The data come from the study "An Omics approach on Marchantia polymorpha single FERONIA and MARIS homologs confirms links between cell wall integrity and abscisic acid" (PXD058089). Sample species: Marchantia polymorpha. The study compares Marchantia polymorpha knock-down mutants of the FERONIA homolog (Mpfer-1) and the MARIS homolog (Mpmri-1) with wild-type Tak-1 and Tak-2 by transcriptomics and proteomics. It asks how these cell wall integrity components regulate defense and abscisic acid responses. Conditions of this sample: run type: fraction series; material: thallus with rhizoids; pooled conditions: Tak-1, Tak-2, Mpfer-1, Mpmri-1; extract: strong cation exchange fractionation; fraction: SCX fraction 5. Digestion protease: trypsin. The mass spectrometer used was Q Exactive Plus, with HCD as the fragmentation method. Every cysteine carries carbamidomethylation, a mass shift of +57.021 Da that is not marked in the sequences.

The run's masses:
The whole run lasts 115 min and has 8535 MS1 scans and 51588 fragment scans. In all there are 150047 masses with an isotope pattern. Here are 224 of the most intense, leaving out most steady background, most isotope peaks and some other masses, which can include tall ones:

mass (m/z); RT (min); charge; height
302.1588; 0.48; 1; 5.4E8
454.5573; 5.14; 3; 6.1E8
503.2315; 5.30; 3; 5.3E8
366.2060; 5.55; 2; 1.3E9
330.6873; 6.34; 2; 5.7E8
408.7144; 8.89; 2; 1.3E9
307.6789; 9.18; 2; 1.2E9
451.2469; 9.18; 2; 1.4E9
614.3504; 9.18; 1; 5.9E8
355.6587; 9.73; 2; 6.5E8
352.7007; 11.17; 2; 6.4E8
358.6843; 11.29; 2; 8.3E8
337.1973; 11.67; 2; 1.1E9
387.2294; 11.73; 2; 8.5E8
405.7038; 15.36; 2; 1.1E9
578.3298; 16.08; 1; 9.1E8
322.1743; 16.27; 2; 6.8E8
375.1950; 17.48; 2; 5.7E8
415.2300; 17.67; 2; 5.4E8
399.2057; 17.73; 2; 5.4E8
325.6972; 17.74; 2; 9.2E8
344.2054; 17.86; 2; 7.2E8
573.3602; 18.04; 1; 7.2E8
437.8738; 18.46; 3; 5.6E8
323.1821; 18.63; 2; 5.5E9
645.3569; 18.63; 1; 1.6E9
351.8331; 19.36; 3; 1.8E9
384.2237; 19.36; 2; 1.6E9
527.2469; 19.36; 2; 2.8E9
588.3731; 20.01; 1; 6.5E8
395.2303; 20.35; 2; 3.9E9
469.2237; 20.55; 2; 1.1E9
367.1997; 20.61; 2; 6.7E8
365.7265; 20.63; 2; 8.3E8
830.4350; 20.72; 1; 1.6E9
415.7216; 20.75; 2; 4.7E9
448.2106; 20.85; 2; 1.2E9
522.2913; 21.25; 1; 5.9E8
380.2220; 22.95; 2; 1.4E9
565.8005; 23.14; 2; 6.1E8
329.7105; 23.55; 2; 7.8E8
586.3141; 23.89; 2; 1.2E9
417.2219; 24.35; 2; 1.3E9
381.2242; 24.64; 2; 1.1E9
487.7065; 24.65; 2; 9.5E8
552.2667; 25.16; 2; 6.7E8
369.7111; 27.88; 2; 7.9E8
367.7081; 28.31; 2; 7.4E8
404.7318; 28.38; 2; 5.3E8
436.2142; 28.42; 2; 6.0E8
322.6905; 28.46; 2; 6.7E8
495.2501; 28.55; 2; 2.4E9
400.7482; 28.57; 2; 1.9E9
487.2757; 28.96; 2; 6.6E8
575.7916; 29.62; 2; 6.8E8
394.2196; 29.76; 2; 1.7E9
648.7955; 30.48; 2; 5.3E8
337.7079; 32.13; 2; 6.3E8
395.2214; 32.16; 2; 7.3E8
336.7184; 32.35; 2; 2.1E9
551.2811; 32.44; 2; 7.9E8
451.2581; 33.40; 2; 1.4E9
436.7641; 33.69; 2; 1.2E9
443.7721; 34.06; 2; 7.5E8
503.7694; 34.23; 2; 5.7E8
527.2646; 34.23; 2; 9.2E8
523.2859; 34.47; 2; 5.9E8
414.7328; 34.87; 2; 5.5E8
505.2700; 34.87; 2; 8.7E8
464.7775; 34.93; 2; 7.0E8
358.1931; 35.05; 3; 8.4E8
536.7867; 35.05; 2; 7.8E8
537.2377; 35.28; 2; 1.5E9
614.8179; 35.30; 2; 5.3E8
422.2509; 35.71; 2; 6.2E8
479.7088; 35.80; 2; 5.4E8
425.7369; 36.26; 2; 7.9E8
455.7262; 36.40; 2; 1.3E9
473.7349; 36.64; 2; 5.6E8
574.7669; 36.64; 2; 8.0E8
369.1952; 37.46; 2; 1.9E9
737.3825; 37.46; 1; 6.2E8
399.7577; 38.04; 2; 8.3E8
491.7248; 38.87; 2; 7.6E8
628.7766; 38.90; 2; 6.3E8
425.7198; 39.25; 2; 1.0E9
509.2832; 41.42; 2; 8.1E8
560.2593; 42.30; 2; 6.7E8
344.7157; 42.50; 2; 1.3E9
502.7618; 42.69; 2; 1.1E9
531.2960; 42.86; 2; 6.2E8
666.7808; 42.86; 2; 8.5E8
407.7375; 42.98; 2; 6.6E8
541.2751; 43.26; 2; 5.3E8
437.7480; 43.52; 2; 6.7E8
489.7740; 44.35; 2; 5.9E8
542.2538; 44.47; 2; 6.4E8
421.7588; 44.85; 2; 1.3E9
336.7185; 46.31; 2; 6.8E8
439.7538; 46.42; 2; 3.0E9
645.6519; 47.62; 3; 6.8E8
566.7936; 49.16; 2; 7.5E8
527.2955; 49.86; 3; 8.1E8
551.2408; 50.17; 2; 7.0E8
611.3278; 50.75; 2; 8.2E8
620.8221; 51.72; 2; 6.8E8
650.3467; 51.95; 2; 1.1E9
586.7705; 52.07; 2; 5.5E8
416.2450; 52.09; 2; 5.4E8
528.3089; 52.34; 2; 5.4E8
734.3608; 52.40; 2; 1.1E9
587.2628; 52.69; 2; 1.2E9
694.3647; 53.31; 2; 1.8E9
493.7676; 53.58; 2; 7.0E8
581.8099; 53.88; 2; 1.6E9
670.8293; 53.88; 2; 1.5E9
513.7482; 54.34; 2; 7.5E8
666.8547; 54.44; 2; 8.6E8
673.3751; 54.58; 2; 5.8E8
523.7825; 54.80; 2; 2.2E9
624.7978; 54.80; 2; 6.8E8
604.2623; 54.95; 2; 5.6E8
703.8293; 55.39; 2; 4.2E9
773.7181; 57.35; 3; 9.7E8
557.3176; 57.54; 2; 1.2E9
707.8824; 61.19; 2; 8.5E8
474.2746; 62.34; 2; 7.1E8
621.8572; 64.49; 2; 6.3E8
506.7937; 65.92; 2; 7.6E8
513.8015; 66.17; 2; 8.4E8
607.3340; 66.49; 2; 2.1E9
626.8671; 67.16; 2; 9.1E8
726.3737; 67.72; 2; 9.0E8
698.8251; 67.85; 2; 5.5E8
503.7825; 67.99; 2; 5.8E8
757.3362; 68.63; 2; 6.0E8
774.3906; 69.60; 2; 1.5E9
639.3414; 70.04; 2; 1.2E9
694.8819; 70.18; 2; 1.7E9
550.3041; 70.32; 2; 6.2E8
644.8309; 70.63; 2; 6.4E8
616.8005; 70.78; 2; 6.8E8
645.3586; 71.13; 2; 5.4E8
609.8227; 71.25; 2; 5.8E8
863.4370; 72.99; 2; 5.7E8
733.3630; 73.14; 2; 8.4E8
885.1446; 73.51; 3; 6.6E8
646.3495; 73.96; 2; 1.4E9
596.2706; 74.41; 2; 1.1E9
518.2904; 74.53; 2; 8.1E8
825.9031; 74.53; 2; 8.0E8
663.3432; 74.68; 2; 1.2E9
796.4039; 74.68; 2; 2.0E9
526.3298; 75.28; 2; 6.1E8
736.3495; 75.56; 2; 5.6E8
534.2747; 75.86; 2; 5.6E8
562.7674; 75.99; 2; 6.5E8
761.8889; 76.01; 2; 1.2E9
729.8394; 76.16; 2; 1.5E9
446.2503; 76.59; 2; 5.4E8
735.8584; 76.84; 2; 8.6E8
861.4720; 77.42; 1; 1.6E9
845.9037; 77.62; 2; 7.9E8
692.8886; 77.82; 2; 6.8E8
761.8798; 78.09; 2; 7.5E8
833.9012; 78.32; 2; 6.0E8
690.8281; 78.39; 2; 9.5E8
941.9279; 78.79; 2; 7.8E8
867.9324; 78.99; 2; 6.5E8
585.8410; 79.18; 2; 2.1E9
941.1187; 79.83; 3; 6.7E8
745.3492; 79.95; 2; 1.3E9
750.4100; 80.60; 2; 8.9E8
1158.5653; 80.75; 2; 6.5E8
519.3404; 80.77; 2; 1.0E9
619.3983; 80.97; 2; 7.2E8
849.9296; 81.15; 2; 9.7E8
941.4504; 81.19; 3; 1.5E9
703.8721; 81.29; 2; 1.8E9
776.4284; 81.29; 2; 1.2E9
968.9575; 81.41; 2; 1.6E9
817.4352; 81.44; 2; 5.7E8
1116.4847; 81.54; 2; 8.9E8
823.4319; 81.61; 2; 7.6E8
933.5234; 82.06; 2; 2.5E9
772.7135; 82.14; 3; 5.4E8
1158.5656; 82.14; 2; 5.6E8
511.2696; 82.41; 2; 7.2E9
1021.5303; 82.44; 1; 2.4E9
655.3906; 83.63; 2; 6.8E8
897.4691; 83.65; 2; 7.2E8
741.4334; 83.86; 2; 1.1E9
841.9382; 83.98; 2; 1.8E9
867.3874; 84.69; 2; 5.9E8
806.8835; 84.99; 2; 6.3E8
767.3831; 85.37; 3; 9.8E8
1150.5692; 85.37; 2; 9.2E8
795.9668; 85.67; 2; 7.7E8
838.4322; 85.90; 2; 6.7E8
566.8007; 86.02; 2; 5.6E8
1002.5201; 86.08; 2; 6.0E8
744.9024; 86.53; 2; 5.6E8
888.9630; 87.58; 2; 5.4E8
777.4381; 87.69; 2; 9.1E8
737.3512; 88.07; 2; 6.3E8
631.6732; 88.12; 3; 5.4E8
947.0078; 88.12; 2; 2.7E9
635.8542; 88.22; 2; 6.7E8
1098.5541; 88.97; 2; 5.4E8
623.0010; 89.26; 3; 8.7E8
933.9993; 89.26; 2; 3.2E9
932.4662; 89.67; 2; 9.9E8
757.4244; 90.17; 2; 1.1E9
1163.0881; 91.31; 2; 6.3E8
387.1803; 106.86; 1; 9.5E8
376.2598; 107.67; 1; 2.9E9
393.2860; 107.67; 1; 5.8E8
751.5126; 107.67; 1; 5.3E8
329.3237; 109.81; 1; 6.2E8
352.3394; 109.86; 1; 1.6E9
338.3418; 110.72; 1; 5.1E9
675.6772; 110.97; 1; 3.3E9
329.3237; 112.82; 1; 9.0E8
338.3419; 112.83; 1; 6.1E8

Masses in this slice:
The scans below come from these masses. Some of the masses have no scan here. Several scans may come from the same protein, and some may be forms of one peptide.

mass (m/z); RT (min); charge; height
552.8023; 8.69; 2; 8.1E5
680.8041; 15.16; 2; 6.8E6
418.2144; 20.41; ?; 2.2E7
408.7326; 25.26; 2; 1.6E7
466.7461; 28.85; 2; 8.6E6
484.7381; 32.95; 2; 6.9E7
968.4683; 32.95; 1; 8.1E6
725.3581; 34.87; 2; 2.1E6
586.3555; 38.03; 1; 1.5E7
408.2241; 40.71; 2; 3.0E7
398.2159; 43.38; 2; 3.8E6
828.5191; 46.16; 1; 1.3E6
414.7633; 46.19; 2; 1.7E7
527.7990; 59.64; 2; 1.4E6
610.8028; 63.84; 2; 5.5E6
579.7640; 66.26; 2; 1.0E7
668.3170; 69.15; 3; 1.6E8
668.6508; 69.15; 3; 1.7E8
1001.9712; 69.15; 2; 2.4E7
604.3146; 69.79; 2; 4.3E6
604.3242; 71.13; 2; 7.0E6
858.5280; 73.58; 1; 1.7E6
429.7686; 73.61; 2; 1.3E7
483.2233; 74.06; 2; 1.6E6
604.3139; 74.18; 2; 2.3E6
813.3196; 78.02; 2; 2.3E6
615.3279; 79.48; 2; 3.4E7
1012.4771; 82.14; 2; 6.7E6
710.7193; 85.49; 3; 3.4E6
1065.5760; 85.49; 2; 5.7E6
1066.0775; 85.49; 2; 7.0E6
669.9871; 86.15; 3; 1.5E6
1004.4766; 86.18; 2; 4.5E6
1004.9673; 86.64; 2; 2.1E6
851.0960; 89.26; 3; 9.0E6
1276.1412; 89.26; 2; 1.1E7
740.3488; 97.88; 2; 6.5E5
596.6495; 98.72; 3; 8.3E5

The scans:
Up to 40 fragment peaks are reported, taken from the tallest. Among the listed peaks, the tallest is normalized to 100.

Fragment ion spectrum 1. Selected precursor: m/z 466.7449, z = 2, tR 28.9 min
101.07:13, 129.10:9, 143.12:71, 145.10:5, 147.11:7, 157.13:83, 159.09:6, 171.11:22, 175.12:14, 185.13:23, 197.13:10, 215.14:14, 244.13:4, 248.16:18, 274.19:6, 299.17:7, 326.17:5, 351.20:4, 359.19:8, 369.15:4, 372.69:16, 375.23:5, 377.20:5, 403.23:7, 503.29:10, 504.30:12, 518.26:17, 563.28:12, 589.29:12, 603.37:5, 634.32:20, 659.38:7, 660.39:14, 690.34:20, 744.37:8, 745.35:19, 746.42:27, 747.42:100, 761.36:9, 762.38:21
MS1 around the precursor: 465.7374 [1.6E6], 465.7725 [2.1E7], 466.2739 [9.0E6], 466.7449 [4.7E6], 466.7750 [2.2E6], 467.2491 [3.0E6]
Putative peptide: AVQAWETK
Confidence: firm, 99%
Not ruled out: n/a
Protein: Glutathione S-transferase C-terminal domain-containing protein (Mp_3g19170, A0AAF6B2G5)
Ions assigned: Imm-Q = 101.07; y1-H2O = 129.10; a2 = 143.12; y1 = 147.11; Imm-W = 159.09; b2 = 171.11; y2 = 248.16; b3 = 299.17; y3-H2O = 359.19; y6-H2O++ = 372.69; y3 = 377.20; y4 = 563.28; y5 = 634.32; y6-H2O = 744.37; y6-NH3 = 745.35; y6 = 762.38

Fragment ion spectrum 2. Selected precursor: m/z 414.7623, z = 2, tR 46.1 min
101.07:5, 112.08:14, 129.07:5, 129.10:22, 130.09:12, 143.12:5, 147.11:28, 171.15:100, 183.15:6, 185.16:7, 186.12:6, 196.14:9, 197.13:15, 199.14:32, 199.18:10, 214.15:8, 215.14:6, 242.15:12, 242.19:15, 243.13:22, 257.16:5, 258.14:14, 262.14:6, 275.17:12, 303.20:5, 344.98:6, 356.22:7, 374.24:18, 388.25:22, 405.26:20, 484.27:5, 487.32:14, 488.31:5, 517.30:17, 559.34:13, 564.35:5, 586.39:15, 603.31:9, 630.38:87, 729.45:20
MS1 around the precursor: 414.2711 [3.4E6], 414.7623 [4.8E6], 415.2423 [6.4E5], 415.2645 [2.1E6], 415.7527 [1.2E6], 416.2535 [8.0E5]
Putative peptide: VVLELQK
Confidence: firm, 98%
Not ruled out: n/a
Protein: PDZ domain-containing protein (AXG93_601s1100, A0A176WN46)
Ions assigned: Imm-Q = 101.07; y1-H2O = 129.10; y1-NH3 = 130.09; y1 = 147.11; a2 = 171.15; b2 = 199.14; int. LE-CO = 215.14; int. LE = 243.13; y2-H2O = 257.16; y2-NH3 = 258.14; y2 = 275.17; int. LEL = 356.22; y3 = 388.25; int. LELQ = 484.27; y4 = 517.30; y5 = 630.38; y6 = 729.45
Likely interfering peptide: QIVIAGVK/2 at m/z 414.27, with b2 = 242.15; y3 = 303.20; y4 = 374.24; y5 = 487.32; y6 = 586.39

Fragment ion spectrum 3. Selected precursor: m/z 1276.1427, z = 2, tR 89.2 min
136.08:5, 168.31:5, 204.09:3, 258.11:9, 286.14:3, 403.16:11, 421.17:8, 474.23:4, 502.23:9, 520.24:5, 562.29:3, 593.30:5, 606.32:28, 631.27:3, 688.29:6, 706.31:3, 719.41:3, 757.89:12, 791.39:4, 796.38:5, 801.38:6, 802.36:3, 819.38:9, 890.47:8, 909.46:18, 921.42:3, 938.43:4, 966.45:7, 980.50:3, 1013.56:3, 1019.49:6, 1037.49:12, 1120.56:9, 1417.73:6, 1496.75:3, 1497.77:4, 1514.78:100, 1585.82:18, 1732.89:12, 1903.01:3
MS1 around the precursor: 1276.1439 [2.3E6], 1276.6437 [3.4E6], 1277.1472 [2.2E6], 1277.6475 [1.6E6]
Putative peptide: EQYVEGLFAPPTVTEGNIPSQFK
Confidence: firm, 99%
Not ruled out: n/a
Protein: Plastid lipid-associated protein/fibrillin conserved domain-containing protein (AXG93_4548s1220, A0A176W8V6)
Ions assigned: Imm-Y = 136.08; b2 = 258.11; int. VEG = 286.14; b3-H2O = 403.16; b3 = 421.17; b4-H2O = 502.23; b4 = 520.24; y5 = 606.32; b5-H2O = 631.27; b6-H2O = 688.29; b6 = 706.31; y6 = 719.41; y14++ = 757.89; a7 = 791.39; b7-H2O = 801.38; b7-NH3 = 802.36; b7 = 819.38; y8 = 890.47; b8 = 966.45; b9 = 1037.49; y10 = 1120.56; y13 = 1417.73; y14-NH3 = 1497.77; y14 = 1514.78; y15 = 1585.82; y16 = 1732.89; y18 = 1903.01

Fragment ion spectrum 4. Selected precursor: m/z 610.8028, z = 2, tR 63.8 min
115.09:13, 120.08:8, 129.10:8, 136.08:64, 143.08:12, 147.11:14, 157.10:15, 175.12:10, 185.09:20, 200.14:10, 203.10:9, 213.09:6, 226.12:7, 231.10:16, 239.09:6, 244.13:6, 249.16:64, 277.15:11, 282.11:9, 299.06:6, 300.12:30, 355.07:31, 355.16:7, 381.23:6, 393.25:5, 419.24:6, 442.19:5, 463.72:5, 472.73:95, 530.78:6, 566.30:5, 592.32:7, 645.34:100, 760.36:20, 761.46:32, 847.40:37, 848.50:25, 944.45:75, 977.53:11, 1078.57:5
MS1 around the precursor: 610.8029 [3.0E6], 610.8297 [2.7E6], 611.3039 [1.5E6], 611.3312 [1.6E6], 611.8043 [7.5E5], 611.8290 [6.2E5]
Putative peptide: LYPSDPEMLR
Confidence: firm, 99%
Not ruled out: n/a
Protein: Glutathione S-transferase C-terminal domain-containing protein (Mp_3g19170, A0AAF6B2G5)
Ions assigned: Imm-Y = 136.08; int. PS-CO = 157.10; y1 = 175.12; int. PS = 185.09; int. DP = 213.09; a2 = 249.16; b2 = 277.15; int. PSD-H2O = 282.11; int. PSD = 300.12; y3 = 419.24; y8-H2O++ = 463.72; y8++ = 472.73; y5 = 645.34; y6 = 760.36; y7 = 847.40; y8 = 944.45

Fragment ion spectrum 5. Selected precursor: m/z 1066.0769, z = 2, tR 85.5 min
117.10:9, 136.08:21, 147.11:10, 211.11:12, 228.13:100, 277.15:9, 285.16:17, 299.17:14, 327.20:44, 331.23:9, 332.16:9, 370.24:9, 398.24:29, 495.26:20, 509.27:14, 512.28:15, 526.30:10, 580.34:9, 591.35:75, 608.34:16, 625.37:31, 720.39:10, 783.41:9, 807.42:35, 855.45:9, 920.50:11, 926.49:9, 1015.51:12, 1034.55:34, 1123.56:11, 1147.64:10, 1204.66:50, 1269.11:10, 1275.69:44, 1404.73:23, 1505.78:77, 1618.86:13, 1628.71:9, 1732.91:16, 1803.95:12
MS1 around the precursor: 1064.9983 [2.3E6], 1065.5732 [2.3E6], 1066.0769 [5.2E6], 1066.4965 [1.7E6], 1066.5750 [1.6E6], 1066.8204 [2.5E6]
Putative peptide: VQVANITEAGINISEPYALK as its M+1 isotope
Confidence: firm, 99%
Not ruled out: n/a
Protein: Proteasome subunit beta (AXG93_3457s1260, A0A176VZG3)
Ions assigned: Imm-Y = 136.08; y1 = 147.11; b2-NH3 = 211.11; b2 = 228.13; int. VAN = 285.16; int. QVA = 299.17; b3 = 327.20; y3 = 331.23; int. PYA = 332.16; a4 = 370.24; b4 = 398.24; b5-NH3 = 495.26; b5 = 512.28; y5 = 591.35; b6-NH3 = 608.34; b6 = 625.37; y6 = 720.39; y7 = 807.42; b8 = 855.45; y8 = 920.50; b9 = 926.49; y9 = 1034.55; y10 = 1147.64; y11 = 1204.66; y12 = 1275.69; y13 = 1404.73; y14 = 1505.78; y15 = 1618.86; y16 = 1732.91; y17 = 1803.95

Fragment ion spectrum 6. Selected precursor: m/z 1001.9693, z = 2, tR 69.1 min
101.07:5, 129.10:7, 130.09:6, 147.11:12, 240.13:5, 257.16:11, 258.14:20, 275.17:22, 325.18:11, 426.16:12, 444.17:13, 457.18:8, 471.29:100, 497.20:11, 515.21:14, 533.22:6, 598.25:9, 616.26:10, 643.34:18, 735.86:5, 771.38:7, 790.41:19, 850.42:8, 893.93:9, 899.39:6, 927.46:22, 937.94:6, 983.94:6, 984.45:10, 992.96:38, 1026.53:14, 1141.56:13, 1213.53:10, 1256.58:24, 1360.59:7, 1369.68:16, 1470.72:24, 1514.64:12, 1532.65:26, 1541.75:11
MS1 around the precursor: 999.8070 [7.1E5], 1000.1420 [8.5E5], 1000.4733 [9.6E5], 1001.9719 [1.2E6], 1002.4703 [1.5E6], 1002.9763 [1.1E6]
Putative peptide: ESSGTATLDDVHFGDPVQK
Confidence: firm, 99%
Not ruled out: n/a
Protein: Uncharacterized protein (AXG93_163s1290, A0A176VFC2)
Ions assigned: Imm-Q = 101.07; y1-H2O = 129.10; y1-NH3 = 130.09; y1 = 147.11; y2-H2O = 257.16; y2-NH3 = 258.14; y2 = 275.17; int. PVQ = 325.18; b5-H2O = 444.17; int. HFGD = 457.18; y4 = 471.29; b6-H2O = 515.21; b6 = 533.22; b7-H2O = 616.26; y6 = 643.34; y13++ = 735.86; y14++ = 771.38; y7 = 790.41; y16++ = 850.42; y17++ = 893.93; y8 = 927.46; precursor-H2O++ = 992.96; y9 = 1026.53; y10 = 1141.56; b12 = 1213.53; y11 = 1256.58; b13 = 1360.59; y12 = 1369.68; y13 = 1470.72; b15-H2O = 1514.64; b15 = 1532.65; y14 = 1541.75

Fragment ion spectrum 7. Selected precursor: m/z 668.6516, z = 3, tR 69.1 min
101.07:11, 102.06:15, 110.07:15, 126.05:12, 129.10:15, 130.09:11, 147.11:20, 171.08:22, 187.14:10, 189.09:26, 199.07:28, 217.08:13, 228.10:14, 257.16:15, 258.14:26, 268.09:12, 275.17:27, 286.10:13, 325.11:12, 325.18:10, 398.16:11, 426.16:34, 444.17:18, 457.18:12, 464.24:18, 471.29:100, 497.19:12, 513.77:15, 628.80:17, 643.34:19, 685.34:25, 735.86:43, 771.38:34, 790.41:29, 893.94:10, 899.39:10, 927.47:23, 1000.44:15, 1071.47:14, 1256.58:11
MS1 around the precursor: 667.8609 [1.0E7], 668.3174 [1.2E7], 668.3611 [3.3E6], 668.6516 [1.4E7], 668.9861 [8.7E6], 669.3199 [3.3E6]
Putative peptide: ESSGTATLDDVHFGDPVQK as its M+1 isotope
Confidence: firm, 99%
Not ruled out: n/a
Protein: Uncharacterized protein (AXG93_163s1290, A0A176VFC2)
Ions assigned: Imm-Q = 101.07; a1 = 102.06; Imm-H = 110.07; y1-H2O = 129.10; y1-NH3 = 130.09; y1 = 147.11; a2 = 189.09; b2-H2O = 199.07; b2 = 217.08; y2-H2O = 257.16; y2-NH3 = 258.14; y2 = 275.17; b3-H2O = 286.10; int. PVQ = 325.18; b5-H2O = 444.17; int. HFGD = 457.18; y8++ = 464.24; y4 = 471.29; y9++ = 513.77; y11++ = 628.80; y6 = 643.34; y12++ = 685.34; y13++ = 735.86; y14++ = 771.38; y7 = 790.41; y17++ = 893.94; y8 = 927.47; y11 = 1256.58

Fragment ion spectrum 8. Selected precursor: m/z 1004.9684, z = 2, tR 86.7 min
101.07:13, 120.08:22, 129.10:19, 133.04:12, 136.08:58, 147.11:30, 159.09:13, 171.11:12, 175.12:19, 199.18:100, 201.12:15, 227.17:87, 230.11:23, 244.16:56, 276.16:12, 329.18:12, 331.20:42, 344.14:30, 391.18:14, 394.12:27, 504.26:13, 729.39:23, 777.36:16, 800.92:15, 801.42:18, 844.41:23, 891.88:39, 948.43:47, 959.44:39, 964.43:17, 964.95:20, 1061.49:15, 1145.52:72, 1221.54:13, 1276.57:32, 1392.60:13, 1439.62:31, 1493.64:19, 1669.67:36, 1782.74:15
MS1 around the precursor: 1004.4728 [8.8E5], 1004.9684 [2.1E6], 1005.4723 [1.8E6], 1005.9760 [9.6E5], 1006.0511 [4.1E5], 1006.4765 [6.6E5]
Putative peptide: LILN(deam)DYMWDDGNNLSPK
Confidence: firm, 98%
Not ruled out: n/a
Protein: Proteasome subunit beta (AXG93_3457s1260, A0A176VZG3)
Ions assigned: y1-H2O = 129.10; Imm-Y = 136.08; y1 = 147.11; Imm-W = 159.09; a2 = 199.18; int. LS = 201.12; b2 = 227.17; y2 = 244.16; y3 = 331.20; int. LN(deam)D = 344.14; int. N(deam)DY = 394.12; y7 = 729.39; y8 = 844.41; y15++ = 891.88; y16++ = 948.43; y9 = 959.44; y10 = 1145.52; y11 = 1276.57; y12 = 1439.62; y14 = 1669.67; y15 = 1782.74

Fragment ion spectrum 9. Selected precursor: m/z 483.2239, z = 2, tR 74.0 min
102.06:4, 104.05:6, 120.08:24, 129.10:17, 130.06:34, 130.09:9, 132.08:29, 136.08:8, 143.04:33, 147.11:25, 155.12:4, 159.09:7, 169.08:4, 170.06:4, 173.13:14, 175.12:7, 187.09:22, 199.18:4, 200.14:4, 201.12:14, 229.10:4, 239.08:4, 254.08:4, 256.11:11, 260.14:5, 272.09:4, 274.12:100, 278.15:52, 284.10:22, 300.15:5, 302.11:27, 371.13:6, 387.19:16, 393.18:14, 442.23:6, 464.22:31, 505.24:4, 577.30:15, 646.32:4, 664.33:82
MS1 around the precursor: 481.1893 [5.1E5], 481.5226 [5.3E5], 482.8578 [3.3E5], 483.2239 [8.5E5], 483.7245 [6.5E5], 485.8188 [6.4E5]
Putative peptide: DWSIADMK
Confidence: firm, 99%
Not ruled out: n/a
Protein: N-acetyltransferase domain-containing protein (AXG93_2839s1250, A0A176VDT6)
Ions assigned: Imm-M = 104.05; y1-H2O = 129.10; y1-NH3 = 130.09; y1 = 147.11; Imm-W = 159.09; int. SI-CO = 173.13; int. SI = 201.12; y2-H2O = 260.14; a2 = 274.12; y2 = 278.15; b2-H2O = 284.10; int. IAD = 300.15; b2 = 302.11; b3-H2O = 371.13; int. SIAD = 387.19; y3 = 393.18; y4 = 464.22; y5 = 577.30; y6-H2O = 646.32; y6 = 664.33

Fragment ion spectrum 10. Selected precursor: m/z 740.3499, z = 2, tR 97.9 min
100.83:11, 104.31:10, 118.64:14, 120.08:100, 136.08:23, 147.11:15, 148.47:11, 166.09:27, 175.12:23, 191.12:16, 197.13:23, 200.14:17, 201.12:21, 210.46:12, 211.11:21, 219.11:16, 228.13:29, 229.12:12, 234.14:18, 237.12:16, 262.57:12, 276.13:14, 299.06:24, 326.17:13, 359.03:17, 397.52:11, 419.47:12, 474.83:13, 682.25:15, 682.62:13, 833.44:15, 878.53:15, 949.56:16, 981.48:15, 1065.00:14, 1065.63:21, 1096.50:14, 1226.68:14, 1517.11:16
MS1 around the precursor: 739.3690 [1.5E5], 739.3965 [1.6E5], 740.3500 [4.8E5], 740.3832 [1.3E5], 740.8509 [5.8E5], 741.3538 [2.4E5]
Putative peptide: unassigned

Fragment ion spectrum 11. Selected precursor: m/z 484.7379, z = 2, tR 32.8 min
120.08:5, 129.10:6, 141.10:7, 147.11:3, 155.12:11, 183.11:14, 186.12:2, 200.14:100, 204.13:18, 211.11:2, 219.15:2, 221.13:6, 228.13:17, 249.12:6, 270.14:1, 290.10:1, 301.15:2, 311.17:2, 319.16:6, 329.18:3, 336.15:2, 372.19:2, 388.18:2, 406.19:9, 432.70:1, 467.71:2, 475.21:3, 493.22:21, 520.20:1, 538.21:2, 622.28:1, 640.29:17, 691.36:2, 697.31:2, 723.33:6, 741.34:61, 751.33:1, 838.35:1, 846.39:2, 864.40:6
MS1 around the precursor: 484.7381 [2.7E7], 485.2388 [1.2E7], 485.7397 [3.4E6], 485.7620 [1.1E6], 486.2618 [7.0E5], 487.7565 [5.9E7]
Putative peptide: NITFSSDGK
Confidence: firm, 99%
Not ruled out: n/a
Protein: Uncharacterized protein (AXG93_163s1290, A0A176VFC2)
Ions assigned: Imm-F = 120.08; y1-H2O = 129.10; y1 = 147.11; y2-H2O = 186.12; a2 = 200.14; y2 = 204.13; b2-NH3 = 211.11; int. TF-CO = 221.13; b2 = 228.13; int. TF = 249.12; int. SSD = 290.10; y3-H2O = 301.15; b3-H2O = 311.17; y3 = 319.16; b3 = 329.18; int. TFS = 336.15; y4-H2O = 388.18; y4 = 406.19; y5-H2O = 475.21; y5 = 493.22; y6-H2O = 622.28; y6 = 640.29; y7-H2O = 723.33; y7 = 741.34

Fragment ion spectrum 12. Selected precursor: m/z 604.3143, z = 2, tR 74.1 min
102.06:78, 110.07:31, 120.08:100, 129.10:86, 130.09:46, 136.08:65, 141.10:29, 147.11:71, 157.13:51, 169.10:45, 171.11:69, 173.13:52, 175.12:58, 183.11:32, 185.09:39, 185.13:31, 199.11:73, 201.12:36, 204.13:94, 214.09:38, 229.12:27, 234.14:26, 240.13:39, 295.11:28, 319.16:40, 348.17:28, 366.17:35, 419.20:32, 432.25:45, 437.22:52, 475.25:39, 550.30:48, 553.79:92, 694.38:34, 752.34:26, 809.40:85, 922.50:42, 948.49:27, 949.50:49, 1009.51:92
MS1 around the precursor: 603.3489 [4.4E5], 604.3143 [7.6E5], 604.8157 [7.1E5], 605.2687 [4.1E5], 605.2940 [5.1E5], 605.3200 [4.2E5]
Putative peptide: TPSIDYVLN(deam)GK
Confidence: firm, 99%
Not ruled out: n/a
Protein: Peptidase A1 domain-containing protein (AXG93_374s1190, A0A176WKC4)
Ions assigned: y1-H2O = 129.10; y1-NH3 = 130.09; Imm-Y = 136.08; y1 = 147.11; a2 = 171.11; int. SI-CO = 173.13; int. SI-H2O = 183.11; int. PS = 185.09; b2 = 199.11; int. SI = 201.12; y2 = 204.13; int. ID = 229.12; y3 = 319.16; y4 = 432.25; y10++ = 553.79; y6 = 694.38; y7 = 809.40; y8 = 922.50; y9 = 1009.51

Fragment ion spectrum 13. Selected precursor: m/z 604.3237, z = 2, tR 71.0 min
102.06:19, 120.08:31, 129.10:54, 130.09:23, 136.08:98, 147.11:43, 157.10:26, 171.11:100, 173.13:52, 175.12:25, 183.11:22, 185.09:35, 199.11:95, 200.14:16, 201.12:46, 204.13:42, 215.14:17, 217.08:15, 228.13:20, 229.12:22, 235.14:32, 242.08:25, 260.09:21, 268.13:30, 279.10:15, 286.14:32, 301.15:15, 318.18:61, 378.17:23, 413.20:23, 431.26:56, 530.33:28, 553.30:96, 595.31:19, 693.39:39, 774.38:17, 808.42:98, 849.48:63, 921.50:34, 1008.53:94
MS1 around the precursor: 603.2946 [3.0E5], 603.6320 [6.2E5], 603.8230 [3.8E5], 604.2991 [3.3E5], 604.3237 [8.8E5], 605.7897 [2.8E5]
Putative peptide: TPSIDYVLNGK as its M+1 isotope
Confidence: firm, 99%
Not ruled out: n/a
Protein: Peptidase A1 domain-containing protein (AXG93_374s1190, A0A176WKC4)
Ions assigned: y1-H2O = 129.10; y1-NH3 = 130.09; Imm-Y = 136.08; y1 = 147.11; int. PS-CO = 157.10; a2 = 171.11; int. SI-CO = 173.13; int. SI-H2O = 183.11; int. PS = 185.09; b2 = 199.11; int. LN-CO = 200.14; int. SI = 201.12; y2 = 204.13; int. LN = 228.13; int. ID = 229.12; b3-H2O = 268.13; int. DY = 279.10; b3 = 286.14; y3-NH3 = 301.15; y3 = 318.18; int. DYV = 378.17; int. PSID = 413.20; y4 = 431.26; y5 = 530.33; y10++ = 553.30; precursor-NH3++ = 595.31; y6 = 693.39; y7 = 808.42; y8 = 921.50; y9 = 1008.53

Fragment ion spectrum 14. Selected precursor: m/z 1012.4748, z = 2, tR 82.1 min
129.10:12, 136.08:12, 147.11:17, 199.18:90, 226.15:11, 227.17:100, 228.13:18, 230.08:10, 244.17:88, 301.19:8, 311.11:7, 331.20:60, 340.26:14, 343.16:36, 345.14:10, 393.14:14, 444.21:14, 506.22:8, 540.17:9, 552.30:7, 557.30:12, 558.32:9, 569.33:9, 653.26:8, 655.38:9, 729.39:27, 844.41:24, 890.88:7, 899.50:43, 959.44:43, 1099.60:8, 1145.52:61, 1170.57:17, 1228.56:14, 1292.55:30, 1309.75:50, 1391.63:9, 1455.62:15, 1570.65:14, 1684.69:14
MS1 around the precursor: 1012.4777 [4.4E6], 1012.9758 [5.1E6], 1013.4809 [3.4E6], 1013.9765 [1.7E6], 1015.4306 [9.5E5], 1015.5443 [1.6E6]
Relative to scan 8, the neutral mass is about 15.01 Da heavier. The peaks in common include scan 8's b2, y1, y2, y3, y7, y8, y9 and y10. Moved by the same mass: that scan's y14 to 1684.69.
Putative peptide: LILNDYM(ox)WDDGNNLSPK
Confidence: firm, 99%
Not ruled out: n/a
Protein: Proteasome subunit beta (AXG93_3457s1260, A0A176VZG3)
Ions assigned: y1-H2O = 129.10; Imm-Y = 136.08; y1 = 147.11; a2 = 199.18; y2-H2O = 226.15; b2 = 227.17; int. LN = 228.13; int. ND = 230.08; y2 = 244.17; int. YM(ox) = 311.11; y3 = 331.20; b3 = 340.26; int. LND = 343.16; int. NDY = 393.14; int. LNDY = 506.22; int. NDYM(ox) = 540.17; b5-NH3 = 552.30; y5 = 558.32; b5 = 569.33; y7 = 729.39; y8 = 844.41; y15-NH3++ = 890.88; y9 = 959.44; y10 = 1145.52; y11-CH4SO = 1228.56; y11 = 1292.55; y12-CH4SO = 1391.63; y12 = 1455.62; y13 = 1570.65; y14 = 1684.69

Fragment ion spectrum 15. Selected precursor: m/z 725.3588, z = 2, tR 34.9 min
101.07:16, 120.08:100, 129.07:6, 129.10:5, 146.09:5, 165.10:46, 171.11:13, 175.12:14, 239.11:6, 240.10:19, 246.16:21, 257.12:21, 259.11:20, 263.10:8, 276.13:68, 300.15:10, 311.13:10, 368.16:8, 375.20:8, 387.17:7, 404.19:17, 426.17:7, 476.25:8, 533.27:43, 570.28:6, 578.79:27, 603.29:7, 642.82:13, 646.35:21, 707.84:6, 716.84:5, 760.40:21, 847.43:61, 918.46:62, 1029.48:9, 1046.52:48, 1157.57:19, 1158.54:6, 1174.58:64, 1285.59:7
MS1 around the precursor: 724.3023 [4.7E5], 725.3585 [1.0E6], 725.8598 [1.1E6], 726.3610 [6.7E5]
Putative peptide: FQQQASNLGTEAR
Confidence: firm, 99%
Not ruled out: n/a
Protein: Uncharacterized protein (AXG93_4751s1030, A0A176VE86)
Ions assigned: Imm-Q = 101.07; Imm-F = 120.08; int. LG = 171.11; y1 = 175.12; y2 = 246.16; int. QQ = 257.12; b2-NH3 = 259.11; b2 = 276.13; y3 = 375.20; b3-NH3 = 387.17; b3 = 404.19; y4 = 476.25; y5 = 533.27; y11-H2O++ = 578.79; b5 = 603.29; y12-H2O++ = 642.82; y6 = 646.35; y7 = 760.40; y8 = 847.43; y9 = 918.46; y10 = 1046.52; y11 = 1174.58

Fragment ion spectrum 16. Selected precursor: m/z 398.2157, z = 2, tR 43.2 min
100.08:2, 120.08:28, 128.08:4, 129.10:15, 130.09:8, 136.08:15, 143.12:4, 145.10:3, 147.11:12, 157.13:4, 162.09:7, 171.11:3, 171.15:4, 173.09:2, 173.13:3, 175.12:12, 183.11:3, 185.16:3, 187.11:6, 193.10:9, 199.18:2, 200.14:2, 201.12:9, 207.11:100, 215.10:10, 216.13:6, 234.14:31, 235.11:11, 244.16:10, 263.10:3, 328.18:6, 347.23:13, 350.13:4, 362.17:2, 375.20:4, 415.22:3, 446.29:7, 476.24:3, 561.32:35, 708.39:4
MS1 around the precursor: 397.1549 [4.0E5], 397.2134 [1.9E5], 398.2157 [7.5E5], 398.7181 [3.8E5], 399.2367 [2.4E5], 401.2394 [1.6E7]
Putative peptide: SFDVISK
Confidence: firm, 99%
Not ruled out: n/a
Protein: Uncharacterized protein (AXG93_1762s1040, A0A176W9D2)
Ions assigned: Imm-F = 120.08; y1-H2O = 129.10; y1-NH3 = 130.09; y1 = 147.11; int. IS-CO = 173.13; int. IS-H2O = 183.11; int. DV-CO = 187.11; int. IS = 201.12; a2 = 207.11; int. DV = 215.10; y2-H2O = 216.13; y2 = 234.14; b2 = 235.11; int. FD = 263.10; int. DVI = 328.18; y3 = 347.23; b3 = 350.13; int. FDV = 362.17; int. DVIS = 415.22; y4 = 446.29; y5 = 561.32; y6 = 708.39

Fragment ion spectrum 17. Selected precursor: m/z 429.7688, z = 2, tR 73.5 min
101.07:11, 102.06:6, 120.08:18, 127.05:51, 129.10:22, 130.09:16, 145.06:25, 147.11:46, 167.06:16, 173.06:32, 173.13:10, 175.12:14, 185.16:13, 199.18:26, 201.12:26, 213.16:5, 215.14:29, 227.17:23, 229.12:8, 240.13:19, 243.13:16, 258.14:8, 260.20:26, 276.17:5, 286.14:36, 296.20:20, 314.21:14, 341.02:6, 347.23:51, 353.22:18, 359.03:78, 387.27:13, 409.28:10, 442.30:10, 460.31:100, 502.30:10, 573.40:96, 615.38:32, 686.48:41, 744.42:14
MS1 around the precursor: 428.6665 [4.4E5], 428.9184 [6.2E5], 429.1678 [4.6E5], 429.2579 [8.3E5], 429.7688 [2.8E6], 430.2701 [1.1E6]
Putative peptide: GDLLLSIK
Confidence: firm, 99%
Not ruled out: n/a
Protein: Plastid lipid-associated protein/fibrillin conserved domain-containing protein (AXG93_4548s1220, A0A176W8V6)
Ions assigned: y1-H2O = 129.10; y1-NH3 = 130.09; a2 = 145.06; y1 = 147.11; b2 = 173.06; int. LS-CO = 173.13; int. LL-CO = 199.18; int. LS = 201.12; int. LL = 227.17; int. DL = 229.12; a3 = 258.14; y2 = 260.20; b3 = 286.14; int. LLS-H2O = 296.20; int. LLS = 314.21; y3 = 347.23; y4-H2O = 442.30; y4 = 460.31; y5 = 573.40; y6 = 686.48

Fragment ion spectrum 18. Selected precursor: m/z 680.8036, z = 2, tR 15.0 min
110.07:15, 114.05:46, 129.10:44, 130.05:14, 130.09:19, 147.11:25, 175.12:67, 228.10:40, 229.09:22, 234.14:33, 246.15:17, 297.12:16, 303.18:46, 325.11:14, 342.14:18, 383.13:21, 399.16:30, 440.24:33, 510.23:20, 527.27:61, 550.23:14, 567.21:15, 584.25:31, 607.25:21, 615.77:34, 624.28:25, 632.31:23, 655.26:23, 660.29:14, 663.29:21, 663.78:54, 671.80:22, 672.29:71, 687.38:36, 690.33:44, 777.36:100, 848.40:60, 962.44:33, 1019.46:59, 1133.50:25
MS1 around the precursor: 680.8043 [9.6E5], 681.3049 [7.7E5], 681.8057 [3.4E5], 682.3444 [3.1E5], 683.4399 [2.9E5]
Putative peptide: (ac)-ANNGNASYSHQR
Confidence: firm, 99%
Not ruled out: n/a
Protein: Chalcone synthase (AXG93_1881s1460, A0A176W4B0)
Ions assigned: Imm-H = 110.07; b1 = 114.05; y1 = 175.12; b2 = 228.10; int. NN = 229.09; y2 = 303.18; b3-NH3 = 325.11; b3 = 342.14; b4 = 399.16; y3 = 440.24; y9++ = 510.23; y4 = 527.27; y11-NH3++ = 615.77; y11++ = 624.28; precursor-NH3++ = 672.29; y5 = 690.33; y6 = 777.36; y7 = 848.40; y8 = 962.44; y9 = 1019.46; y10 = 1133.50

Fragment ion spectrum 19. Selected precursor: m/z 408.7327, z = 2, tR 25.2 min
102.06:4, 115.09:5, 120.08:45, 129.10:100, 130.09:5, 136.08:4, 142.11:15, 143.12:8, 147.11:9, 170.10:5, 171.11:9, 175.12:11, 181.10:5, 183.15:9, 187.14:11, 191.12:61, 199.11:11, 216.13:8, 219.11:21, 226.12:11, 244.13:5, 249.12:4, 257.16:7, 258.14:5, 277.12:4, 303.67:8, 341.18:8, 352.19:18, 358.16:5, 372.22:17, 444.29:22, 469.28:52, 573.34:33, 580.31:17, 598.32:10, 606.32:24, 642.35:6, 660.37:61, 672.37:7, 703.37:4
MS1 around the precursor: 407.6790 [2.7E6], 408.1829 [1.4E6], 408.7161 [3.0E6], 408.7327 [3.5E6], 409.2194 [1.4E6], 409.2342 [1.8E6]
Putative peptide: KDKNSPK
Confidence: speculative, 35%
Not ruled out: n/a
Protein: Endonuclease III homolog (NTH1, A0AAF6BKJ3), if the peptide is right
Ions assigned: y1-H2O = 129.10; y1-NH3 = 130.09; y1 = 147.11; a2 = 216.13; b2-H2O = 226.12; b2 = 244.13; b3 = 372.22; y5 = 573.34

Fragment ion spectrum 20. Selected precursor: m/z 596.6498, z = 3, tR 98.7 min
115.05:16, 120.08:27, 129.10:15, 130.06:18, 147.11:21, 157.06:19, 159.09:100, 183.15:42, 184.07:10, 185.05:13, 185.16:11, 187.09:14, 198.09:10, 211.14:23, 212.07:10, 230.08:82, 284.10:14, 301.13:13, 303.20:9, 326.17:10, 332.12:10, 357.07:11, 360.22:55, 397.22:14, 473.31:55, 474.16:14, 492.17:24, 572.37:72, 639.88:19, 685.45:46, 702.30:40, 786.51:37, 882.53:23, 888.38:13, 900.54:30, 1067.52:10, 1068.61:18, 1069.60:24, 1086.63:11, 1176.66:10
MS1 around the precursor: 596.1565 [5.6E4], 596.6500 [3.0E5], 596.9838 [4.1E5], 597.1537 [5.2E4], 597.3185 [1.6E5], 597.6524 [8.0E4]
Putative peptide: N(deam)NFDPLWNTLVLGGVK
Confidence: tentative, 55%
Not ruled out: NN(deam)FDPLWNTLVLGGVK - tentative, 45%
Protein: Proteasome subunit beta (AXG93_3457s1260, A0A176VZG3)
Ions assigned for the leading candidate: int. GG = 115.05; Imm-F = 120.08; y1-H2O = 129.10; y1 = 147.11; Imm-W = 159.09; int. PL-CO = 183.15; int. PL = 211.14; b2-H2O = 212.07; b2 = 230.08; int. WN = 301.13; y3 = 303.20; int. DPL = 326.17; y4 = 360.22; int. PLW = 397.22; y5 = 473.31; b4-H2O = 474.16; b4 = 492.17; y6 = 572.37; y12-H2O++ = 639.88; y7 = 685.45; b6 = 702.30; y8 = 786.51; y9-H2O = 882.53; b7 = 888.38; y9 = 900.54; y10-H2O = 1068.61; y10-NH3 = 1069.60; y10 = 1086.63

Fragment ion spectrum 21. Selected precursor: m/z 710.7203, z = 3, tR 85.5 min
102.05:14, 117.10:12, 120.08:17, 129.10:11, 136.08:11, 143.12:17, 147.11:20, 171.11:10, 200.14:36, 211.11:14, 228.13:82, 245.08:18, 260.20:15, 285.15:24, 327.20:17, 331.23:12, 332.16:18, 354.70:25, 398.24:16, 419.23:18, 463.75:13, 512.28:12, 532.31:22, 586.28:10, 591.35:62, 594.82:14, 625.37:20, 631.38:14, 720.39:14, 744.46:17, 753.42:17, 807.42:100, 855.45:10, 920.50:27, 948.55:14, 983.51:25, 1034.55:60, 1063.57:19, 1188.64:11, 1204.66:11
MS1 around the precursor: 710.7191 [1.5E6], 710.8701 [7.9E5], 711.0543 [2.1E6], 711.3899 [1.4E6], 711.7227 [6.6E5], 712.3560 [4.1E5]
Putative peptide: VQVANITEAGINISEPYALK
Confidence: firm, 99%
Not ruled out: n/a
Protein: Proteasome subunit beta (AXG93_3457s1260, A0A176VZG3)
Ions assigned: Imm-E = 102.05; y1-H2O = 129.10; Imm-Y = 136.08; int. VA-CO = 143.12; y1 = 147.11; int. VA = 171.11; a2 = 200.14; b2-NH3 = 211.11; b2 = 228.13; y2 = 260.20; int. VAN = 285.15; b3 = 327.20; y3 = 331.23; int. PYA = 332.16; b4 = 398.24; b5 = 512.28; y5 = 591.35; b6 = 625.37; y6 = 720.39; y7 = 807.42; b8 = 855.45; y8 = 920.50; b10 = 983.51; y9 = 1034.55; y11 = 1204.66

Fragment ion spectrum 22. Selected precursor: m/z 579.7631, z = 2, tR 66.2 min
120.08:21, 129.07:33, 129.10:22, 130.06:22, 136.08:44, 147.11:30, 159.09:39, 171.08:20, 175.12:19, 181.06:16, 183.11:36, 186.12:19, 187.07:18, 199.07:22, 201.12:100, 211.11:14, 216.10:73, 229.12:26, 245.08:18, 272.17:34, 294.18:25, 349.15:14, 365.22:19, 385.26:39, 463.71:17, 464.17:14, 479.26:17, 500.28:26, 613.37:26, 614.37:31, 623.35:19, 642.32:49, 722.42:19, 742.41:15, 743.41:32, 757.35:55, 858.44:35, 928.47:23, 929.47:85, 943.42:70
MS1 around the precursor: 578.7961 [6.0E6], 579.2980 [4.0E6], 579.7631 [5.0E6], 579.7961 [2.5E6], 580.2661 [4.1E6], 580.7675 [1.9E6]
Putative peptide: TNWDYNAFK
Confidence: firm, 99%
Not ruled out: n/a
Protein: Proteasome subunit beta (AXG93_3457s1260, A0A176VZG3)
Ions assigned: Imm-F = 120.08; y1-H2O = 129.10; Imm-Y = 136.08; y1 = 147.11; Imm-W = 159.09; b2-NH3 = 199.07; b2 = 216.10; y2 = 294.18; int. YNA = 349.15; y3 = 365.22; y7-NH3++ = 463.71; int. DYNA = 464.17; y4 = 479.26; y5 = 642.32; y6 = 757.35; y7 = 943.42

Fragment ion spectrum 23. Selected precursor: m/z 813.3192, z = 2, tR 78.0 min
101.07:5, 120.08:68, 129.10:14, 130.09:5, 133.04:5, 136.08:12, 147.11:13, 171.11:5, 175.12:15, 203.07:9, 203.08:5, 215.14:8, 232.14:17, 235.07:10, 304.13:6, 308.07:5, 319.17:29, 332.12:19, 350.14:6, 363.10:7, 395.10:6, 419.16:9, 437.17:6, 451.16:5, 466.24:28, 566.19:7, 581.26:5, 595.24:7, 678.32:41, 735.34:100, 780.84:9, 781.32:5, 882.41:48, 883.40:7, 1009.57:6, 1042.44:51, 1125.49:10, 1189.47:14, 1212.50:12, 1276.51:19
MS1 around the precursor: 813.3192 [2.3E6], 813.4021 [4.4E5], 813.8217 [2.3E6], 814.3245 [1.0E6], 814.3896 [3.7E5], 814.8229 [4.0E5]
Putative peptide: DSFSM(ox)CFGPDFSGR
Confidence: firm, 99%
Not ruled out: n/a
Protein: Peptidase A1 domain-containing protein (AXG93_374s1190, A0A176WKC4)
Ions assigned: Imm-F = 120.08; Imm-C(cam) = 133.04; y1 = 175.12; b2 = 203.07; y2 = 232.14; int. SM(ox) = 235.07; int. M(ox)C = 308.07; y3 = 319.17; b3-H2O = 332.12; b3 = 350.14; int. SM(ox)C = 395.10; b4-H2O = 419.16; b4 = 437.17; y4 = 466.24; b5-H2O = 566.19; y5 = 581.26; y10++ = 595.24; y6 = 678.32; y7 = 735.34; precursor-CH4SO++ = 781.32; y8 = 882.41; y9 = 1042.44; y10 = 1189.47; y11-CH4SO = 1212.50; y11 = 1276.51

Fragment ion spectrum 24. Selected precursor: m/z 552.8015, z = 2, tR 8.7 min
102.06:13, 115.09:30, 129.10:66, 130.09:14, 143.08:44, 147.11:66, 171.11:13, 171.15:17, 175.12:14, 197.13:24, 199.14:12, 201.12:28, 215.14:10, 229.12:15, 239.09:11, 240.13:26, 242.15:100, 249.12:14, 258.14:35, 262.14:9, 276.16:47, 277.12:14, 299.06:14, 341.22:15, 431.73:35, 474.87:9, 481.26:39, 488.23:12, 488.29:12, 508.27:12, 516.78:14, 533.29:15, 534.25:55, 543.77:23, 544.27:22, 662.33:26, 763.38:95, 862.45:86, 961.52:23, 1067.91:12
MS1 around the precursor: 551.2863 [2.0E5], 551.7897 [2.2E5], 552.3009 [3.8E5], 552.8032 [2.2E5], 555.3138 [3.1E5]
Putative peptide: AAVVTEKEEK as its M+1 isotope
Confidence: firm, 99%
Not ruled out: n/a
Protein: Fungal lipase-type domain-containing protein (AXG93_2190s1240, A0A176WHD8)
Ions assigned: Imm-E = 102.06; a2 = 115.09; y1-H2O = 129.10; y1-NH3 = 130.09; b2 = 143.08; y1 = 147.11; int. AV = 171.11; int. VV-CO = 171.15; int. VV = 199.14; int. VT = 201.12; b3 = 242.15; y2-H2O = 258.14; y2 = 276.16; b4 = 341.22; y7++ = 431.73; y8++ = 481.26; y9-NH3++ = 508.27; y9++ = 516.78; y4 = 533.29; y5 = 662.33; y6 = 763.38; y7 = 862.45; y8 = 961.52

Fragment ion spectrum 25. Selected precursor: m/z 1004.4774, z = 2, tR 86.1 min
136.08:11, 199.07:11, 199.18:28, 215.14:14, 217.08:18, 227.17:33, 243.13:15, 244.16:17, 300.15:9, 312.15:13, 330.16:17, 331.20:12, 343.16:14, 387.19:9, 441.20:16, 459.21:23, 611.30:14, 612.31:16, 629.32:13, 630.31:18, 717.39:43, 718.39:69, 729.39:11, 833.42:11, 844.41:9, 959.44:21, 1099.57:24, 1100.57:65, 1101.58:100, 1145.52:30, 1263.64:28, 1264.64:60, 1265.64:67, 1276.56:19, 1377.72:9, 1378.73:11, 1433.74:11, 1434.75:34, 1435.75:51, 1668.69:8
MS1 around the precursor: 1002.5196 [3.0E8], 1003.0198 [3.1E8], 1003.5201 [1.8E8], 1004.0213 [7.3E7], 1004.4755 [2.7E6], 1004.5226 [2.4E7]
Compared with scan 8, this peptide measures about 0.98 Da lighter. The peaks in common include scan 8's b2, y2, y3, y7, y8, y9, y10 and y11. Moved by the same mass: that scan's y14 to 1668.69.
Putative peptide: LILNDYMWDDGNNLSPK
Confidence: firm, 99%
Not ruled out: n/a
Protein: Proteasome subunit beta (AXG93_3457s1260, A0A176VZG3)
Ions assigned: Imm-Y = 136.08; a2 = 199.18; b2 = 227.17; y2 = 244.16; y3 = 331.20; y7 = 729.39; y8 = 844.41; y9 = 959.44; y10 = 1145.52; y11 = 1276.56; y14 = 1668.69

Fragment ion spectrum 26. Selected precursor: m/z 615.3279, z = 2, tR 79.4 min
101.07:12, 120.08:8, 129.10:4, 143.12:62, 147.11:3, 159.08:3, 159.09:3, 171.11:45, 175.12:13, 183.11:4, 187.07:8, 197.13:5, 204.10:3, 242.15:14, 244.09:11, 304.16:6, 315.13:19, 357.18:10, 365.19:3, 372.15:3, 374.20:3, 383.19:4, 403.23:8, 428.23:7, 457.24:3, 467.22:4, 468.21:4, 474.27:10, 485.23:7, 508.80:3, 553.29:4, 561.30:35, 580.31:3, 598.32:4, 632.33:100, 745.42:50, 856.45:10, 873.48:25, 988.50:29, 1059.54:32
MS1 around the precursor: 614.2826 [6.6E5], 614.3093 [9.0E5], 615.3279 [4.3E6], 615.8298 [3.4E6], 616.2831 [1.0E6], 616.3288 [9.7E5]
Putative peptide: GIADQIASAVER
Confidence: firm, 99%
Not ruled out: n/a
Protein: Plastid lipid-associated protein/fibrillin conserved domain-containing protein (AXG93_4548s1220, A0A176W8V6)
Ions assigned: Imm-Q = 101.07; a2 = 143.12; int. AS = 159.08; b2 = 171.11; y1 = 175.12; int. AD = 187.07; b3 = 242.15; int. DQ = 244.09; y2 = 304.16; int. ADQ = 315.13; b4 = 357.18; y3 = 403.23; y8-H2O++ = 428.23; y4-NH3 = 457.24; b5-H2O = 467.22; b5-NH3 = 468.21; y4 = 474.27; b5 = 485.23; y5 = 561.30; b6-H2O = 580.31; b6 = 598.32; y6 = 632.33; y7 = 745.42; y8-NH3 = 856.45; y8 = 873.48; y9 = 988.50; y10 = 1059.54

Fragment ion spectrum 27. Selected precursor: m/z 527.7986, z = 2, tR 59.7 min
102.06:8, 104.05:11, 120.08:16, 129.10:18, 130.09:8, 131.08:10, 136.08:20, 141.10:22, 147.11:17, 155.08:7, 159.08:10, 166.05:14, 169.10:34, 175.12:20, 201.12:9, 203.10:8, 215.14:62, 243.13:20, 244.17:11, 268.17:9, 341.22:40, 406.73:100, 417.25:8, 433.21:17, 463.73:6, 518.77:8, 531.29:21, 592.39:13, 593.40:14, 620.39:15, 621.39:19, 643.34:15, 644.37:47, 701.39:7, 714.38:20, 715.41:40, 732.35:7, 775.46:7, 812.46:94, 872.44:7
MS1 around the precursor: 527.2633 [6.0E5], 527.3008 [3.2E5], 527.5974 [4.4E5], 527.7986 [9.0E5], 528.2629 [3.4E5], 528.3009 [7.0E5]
Putative peptide: LEPALNLER
Confidence: firm, 99%
Not ruled out: n/a
Protein: Fungal lipase-type domain-containing protein (AXG93_2190s1240, A0A176WHD8)
Ions assigned: Imm-E = 102.06; int. PA-CO = 141.10; int. PA = 169.10; y1 = 175.12; a2 = 215.14; b2 = 243.13; int. LNL = 341.22; y7++ = 406.73; y3 = 417.25; y4 = 531.29; y5 = 644.37; y6 = 715.41; y7 = 812.46

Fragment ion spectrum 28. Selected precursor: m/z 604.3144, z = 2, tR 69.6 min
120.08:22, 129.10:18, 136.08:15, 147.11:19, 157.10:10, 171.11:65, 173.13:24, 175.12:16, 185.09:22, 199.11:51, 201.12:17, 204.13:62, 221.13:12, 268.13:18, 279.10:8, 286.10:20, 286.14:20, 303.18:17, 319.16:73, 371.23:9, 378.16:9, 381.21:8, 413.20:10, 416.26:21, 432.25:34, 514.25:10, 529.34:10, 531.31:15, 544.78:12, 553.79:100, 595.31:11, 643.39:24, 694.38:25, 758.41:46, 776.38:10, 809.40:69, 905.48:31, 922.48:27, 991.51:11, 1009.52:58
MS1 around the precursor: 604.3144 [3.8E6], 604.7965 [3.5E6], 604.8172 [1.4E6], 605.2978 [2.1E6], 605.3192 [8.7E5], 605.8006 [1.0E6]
Same precursor as scan 12, but 5 min earlier. The peaks in common include scan 12's y2, y3, y4, y6, y7, y8, y9 and y10++.
Putative peptide: TPSIDYVLN(deam)GK
Confidence: firm, 99%
Not ruled out: n/a
Protein: Peptidase A1 domain-containing protein (AXG93_374s1190, A0A176WKC4)
Ions assigned: y1-H2O = 129.10; Imm-Y = 136.08; y1 = 147.11; int. PS-CO = 157.10; a2 = 171.11; int. SI-CO = 173.13; int. PS = 185.09; b2 = 199.11; int. SI = 201.12; y2 = 204.13; b3-H2O = 268.13; int. DY = 279.10; b3 = 286.14; y3 = 319.16; int. DYV = 378.16; b4-H2O = 381.21; int. PSID = 413.20; y4 = 432.25; b5 = 514.25; y5 = 531.31; y10-H2O++ = 544.78; y10++ = 553.79; precursor-H2O++ = 595.31; y6 = 694.38; b7 = 776.38; y7 = 809.40; y8 = 922.48; y9-H2O = 991.51; y9 = 1009.52

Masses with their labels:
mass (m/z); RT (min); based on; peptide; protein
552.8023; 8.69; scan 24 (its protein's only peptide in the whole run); AAVVTEKEEK as its M+1 isotope; Fungal lipase-type domain-containing protein (A0A176WHD8) (rests on one peptide)
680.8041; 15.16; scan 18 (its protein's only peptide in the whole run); (ac)-ANNGNASYSHQR; Chalcone synthase (A0A176W4B0) (rests on one peptide)
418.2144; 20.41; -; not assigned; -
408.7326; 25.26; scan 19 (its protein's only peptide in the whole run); KDKNSPK (only a guess); NTH1, if the peptide is right (rests on one peptide)
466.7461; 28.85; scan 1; AVQAWETK; Glutathione S-transferase C-terminal domain-containing protein (A0AAF6B2G5)
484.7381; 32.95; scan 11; NITFSSDGK; Uncharacterized protein (A0A176VFC2)
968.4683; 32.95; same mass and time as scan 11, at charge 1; NITFSSDGK; Uncharacterized protein (A0A176VFC2)
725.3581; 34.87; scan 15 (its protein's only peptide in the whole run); FQQQASNLGTEAR; Uncharacterized protein (A0A176VE86) (rests on one peptide)
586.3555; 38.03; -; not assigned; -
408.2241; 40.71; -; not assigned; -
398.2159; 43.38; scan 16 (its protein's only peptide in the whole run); SFDVISK; Uncharacterized protein (A0A176W9D2) (rests on one peptide)
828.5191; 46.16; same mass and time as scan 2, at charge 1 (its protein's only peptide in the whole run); VVLELQK; PDZ domain-containing protein (A0A176WN46) (rests on one peptide)
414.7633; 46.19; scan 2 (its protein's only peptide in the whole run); VVLELQK; PDZ domain-containing protein (A0A176WN46) (rests on one peptide)
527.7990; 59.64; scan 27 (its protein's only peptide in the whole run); LEPALNLER; Fungal lipase-type domain-containing protein (A0A176WHD8) (rests on one peptide)
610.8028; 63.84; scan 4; LYPSDPEMLR; Glutathione S-transferase C-terminal domain-containing protein (A0AAF6B2G5)
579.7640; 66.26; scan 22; TNWDYNAFK; Proteasome subunit beta (A0A176VZG3)
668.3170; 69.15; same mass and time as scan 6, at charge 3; ESSGTATLDDVHFGDPVQK; Uncharacterized protein (A0A176VFC2)
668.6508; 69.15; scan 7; ESSGTATLDDVHFGDPVQK as its M+1 isotope; Uncharacterized protein (A0A176VFC2)
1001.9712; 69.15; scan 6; ESSGTATLDDVHFGDPVQK; Uncharacterized protein (A0A176VFC2)
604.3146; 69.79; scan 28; TPSIDYVLN(deam)GK; Peptidase A1 domain-containing protein (A0A176WKC4)
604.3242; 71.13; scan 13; TPSIDYVLNGK as its M+1 isotope; Peptidase A1 domain-containing protein (A0A176WKC4)
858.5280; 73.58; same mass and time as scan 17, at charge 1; GDLLLSIK; Plastid lipid-associated protein/fibrillin conserved domain-containing protein (A0A176W8V6)
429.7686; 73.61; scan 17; GDLLLSIK; Plastid lipid-associated protein/fibrillin conserved domain-containing protein (A0A176W8V6)
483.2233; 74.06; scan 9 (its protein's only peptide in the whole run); DWSIADMK; N-acetyltransferase domain-containing protein (A0A176VDT6) (rests on one peptide)
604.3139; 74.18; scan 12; TPSIDYVLN(deam)GK; Peptidase A1 domain-containing protein (A0A176WKC4)
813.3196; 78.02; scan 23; DSFSM(ox)CFGPDFSGR; Peptidase A1 domain-containing protein (A0A176WKC4)
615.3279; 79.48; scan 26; GIADQIASAVER; Plastid lipid-associated protein/fibrillin conserved domain-containing protein (A0A176W8V6)
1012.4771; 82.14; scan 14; LILNDYM(ox)WDDGNNLSPK; Proteasome subunit beta (A0A176VZG3)
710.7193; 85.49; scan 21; VQVANITEAGINISEPYALK; Proteasome subunit beta (A0A176VZG3)
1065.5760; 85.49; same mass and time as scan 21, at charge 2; VQVANITEAGINISEPYALK; Proteasome subunit beta (A0A176VZG3)
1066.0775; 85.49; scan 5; VQVANITEAGINISEPYALK as its M+1 isotope; Proteasome subunit beta (A0A176VZG3)
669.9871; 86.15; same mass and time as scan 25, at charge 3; LILNDYMWDDGNNLSPK; Proteasome subunit beta (A0A176VZG3)
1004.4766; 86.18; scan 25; LILNDYMWDDGNNLSPK; Proteasome subunit beta (A0A176VZG3)
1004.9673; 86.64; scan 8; LILN(deam)DYMWDDGNNLSPK; Proteasome subunit beta (A0A176VZG3)
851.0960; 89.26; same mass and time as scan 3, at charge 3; EQYVEGLFAPPTVTEGNIPSQFK; Plastid lipid-associated protein/fibrillin conserved domain-containing protein (A0A176W8V6)
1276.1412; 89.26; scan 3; EQYVEGLFAPPTVTEGNIPSQFK; Plastid lipid-associated protein/fibrillin conserved domain-containing protein (A0A176W8V6)
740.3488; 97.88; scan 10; not assigned; -
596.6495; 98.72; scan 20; N(deam)NFDPLWNTLVLGGVK (site uncertain); Proteasome subunit beta (A0A176VZG3)

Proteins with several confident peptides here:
- Scans 1 and 4: 2 peptides of Glutathione S-transferase C-terminal domain-containing protein (Mp_3g19170, A0AAF6B2G5). These scans cover residues 96-113 of its 268 residues.
- Scans 3, 17 and 26: 3 peptides of Plastid lipid-associated protein/fibrillin conserved domain-containing protein (AXG93_4548s1220, A0A176W8V6). These scans cover residues 86-93 and 214-248 of its 316 residues.
- Scans 5, 8, 14, 20, 21, 22 and 25: 4 peptides of Proteasome subunit beta (AXG93_3457s1260, A0A176VZG3). These scans cover residues 153-169, 184-199 and 268-296 of its 306 residues.
- Scans 6, 7 and 11: 2 peptides of Uncharacterized protein (AXG93_163s1290, A0A176VFC2). These scans cover residues 146-154 and 174-192 of its 218 residues.
- Scans 12, 13, 23 and 28: 2 peptides of Peptidase A1 domain-containing protein (AXG93_374s1190, A0A176WKC4). These scans cover residues 278-291 and 394-404 of its 537 residues.
- Scans 24 and 27: 2 peptides of Fungal lipase-type domain-containing protein (AXG93_2190s1240, A0A176WHD8). These scans cover residues 356-364 and 460-469 of its 563 residues.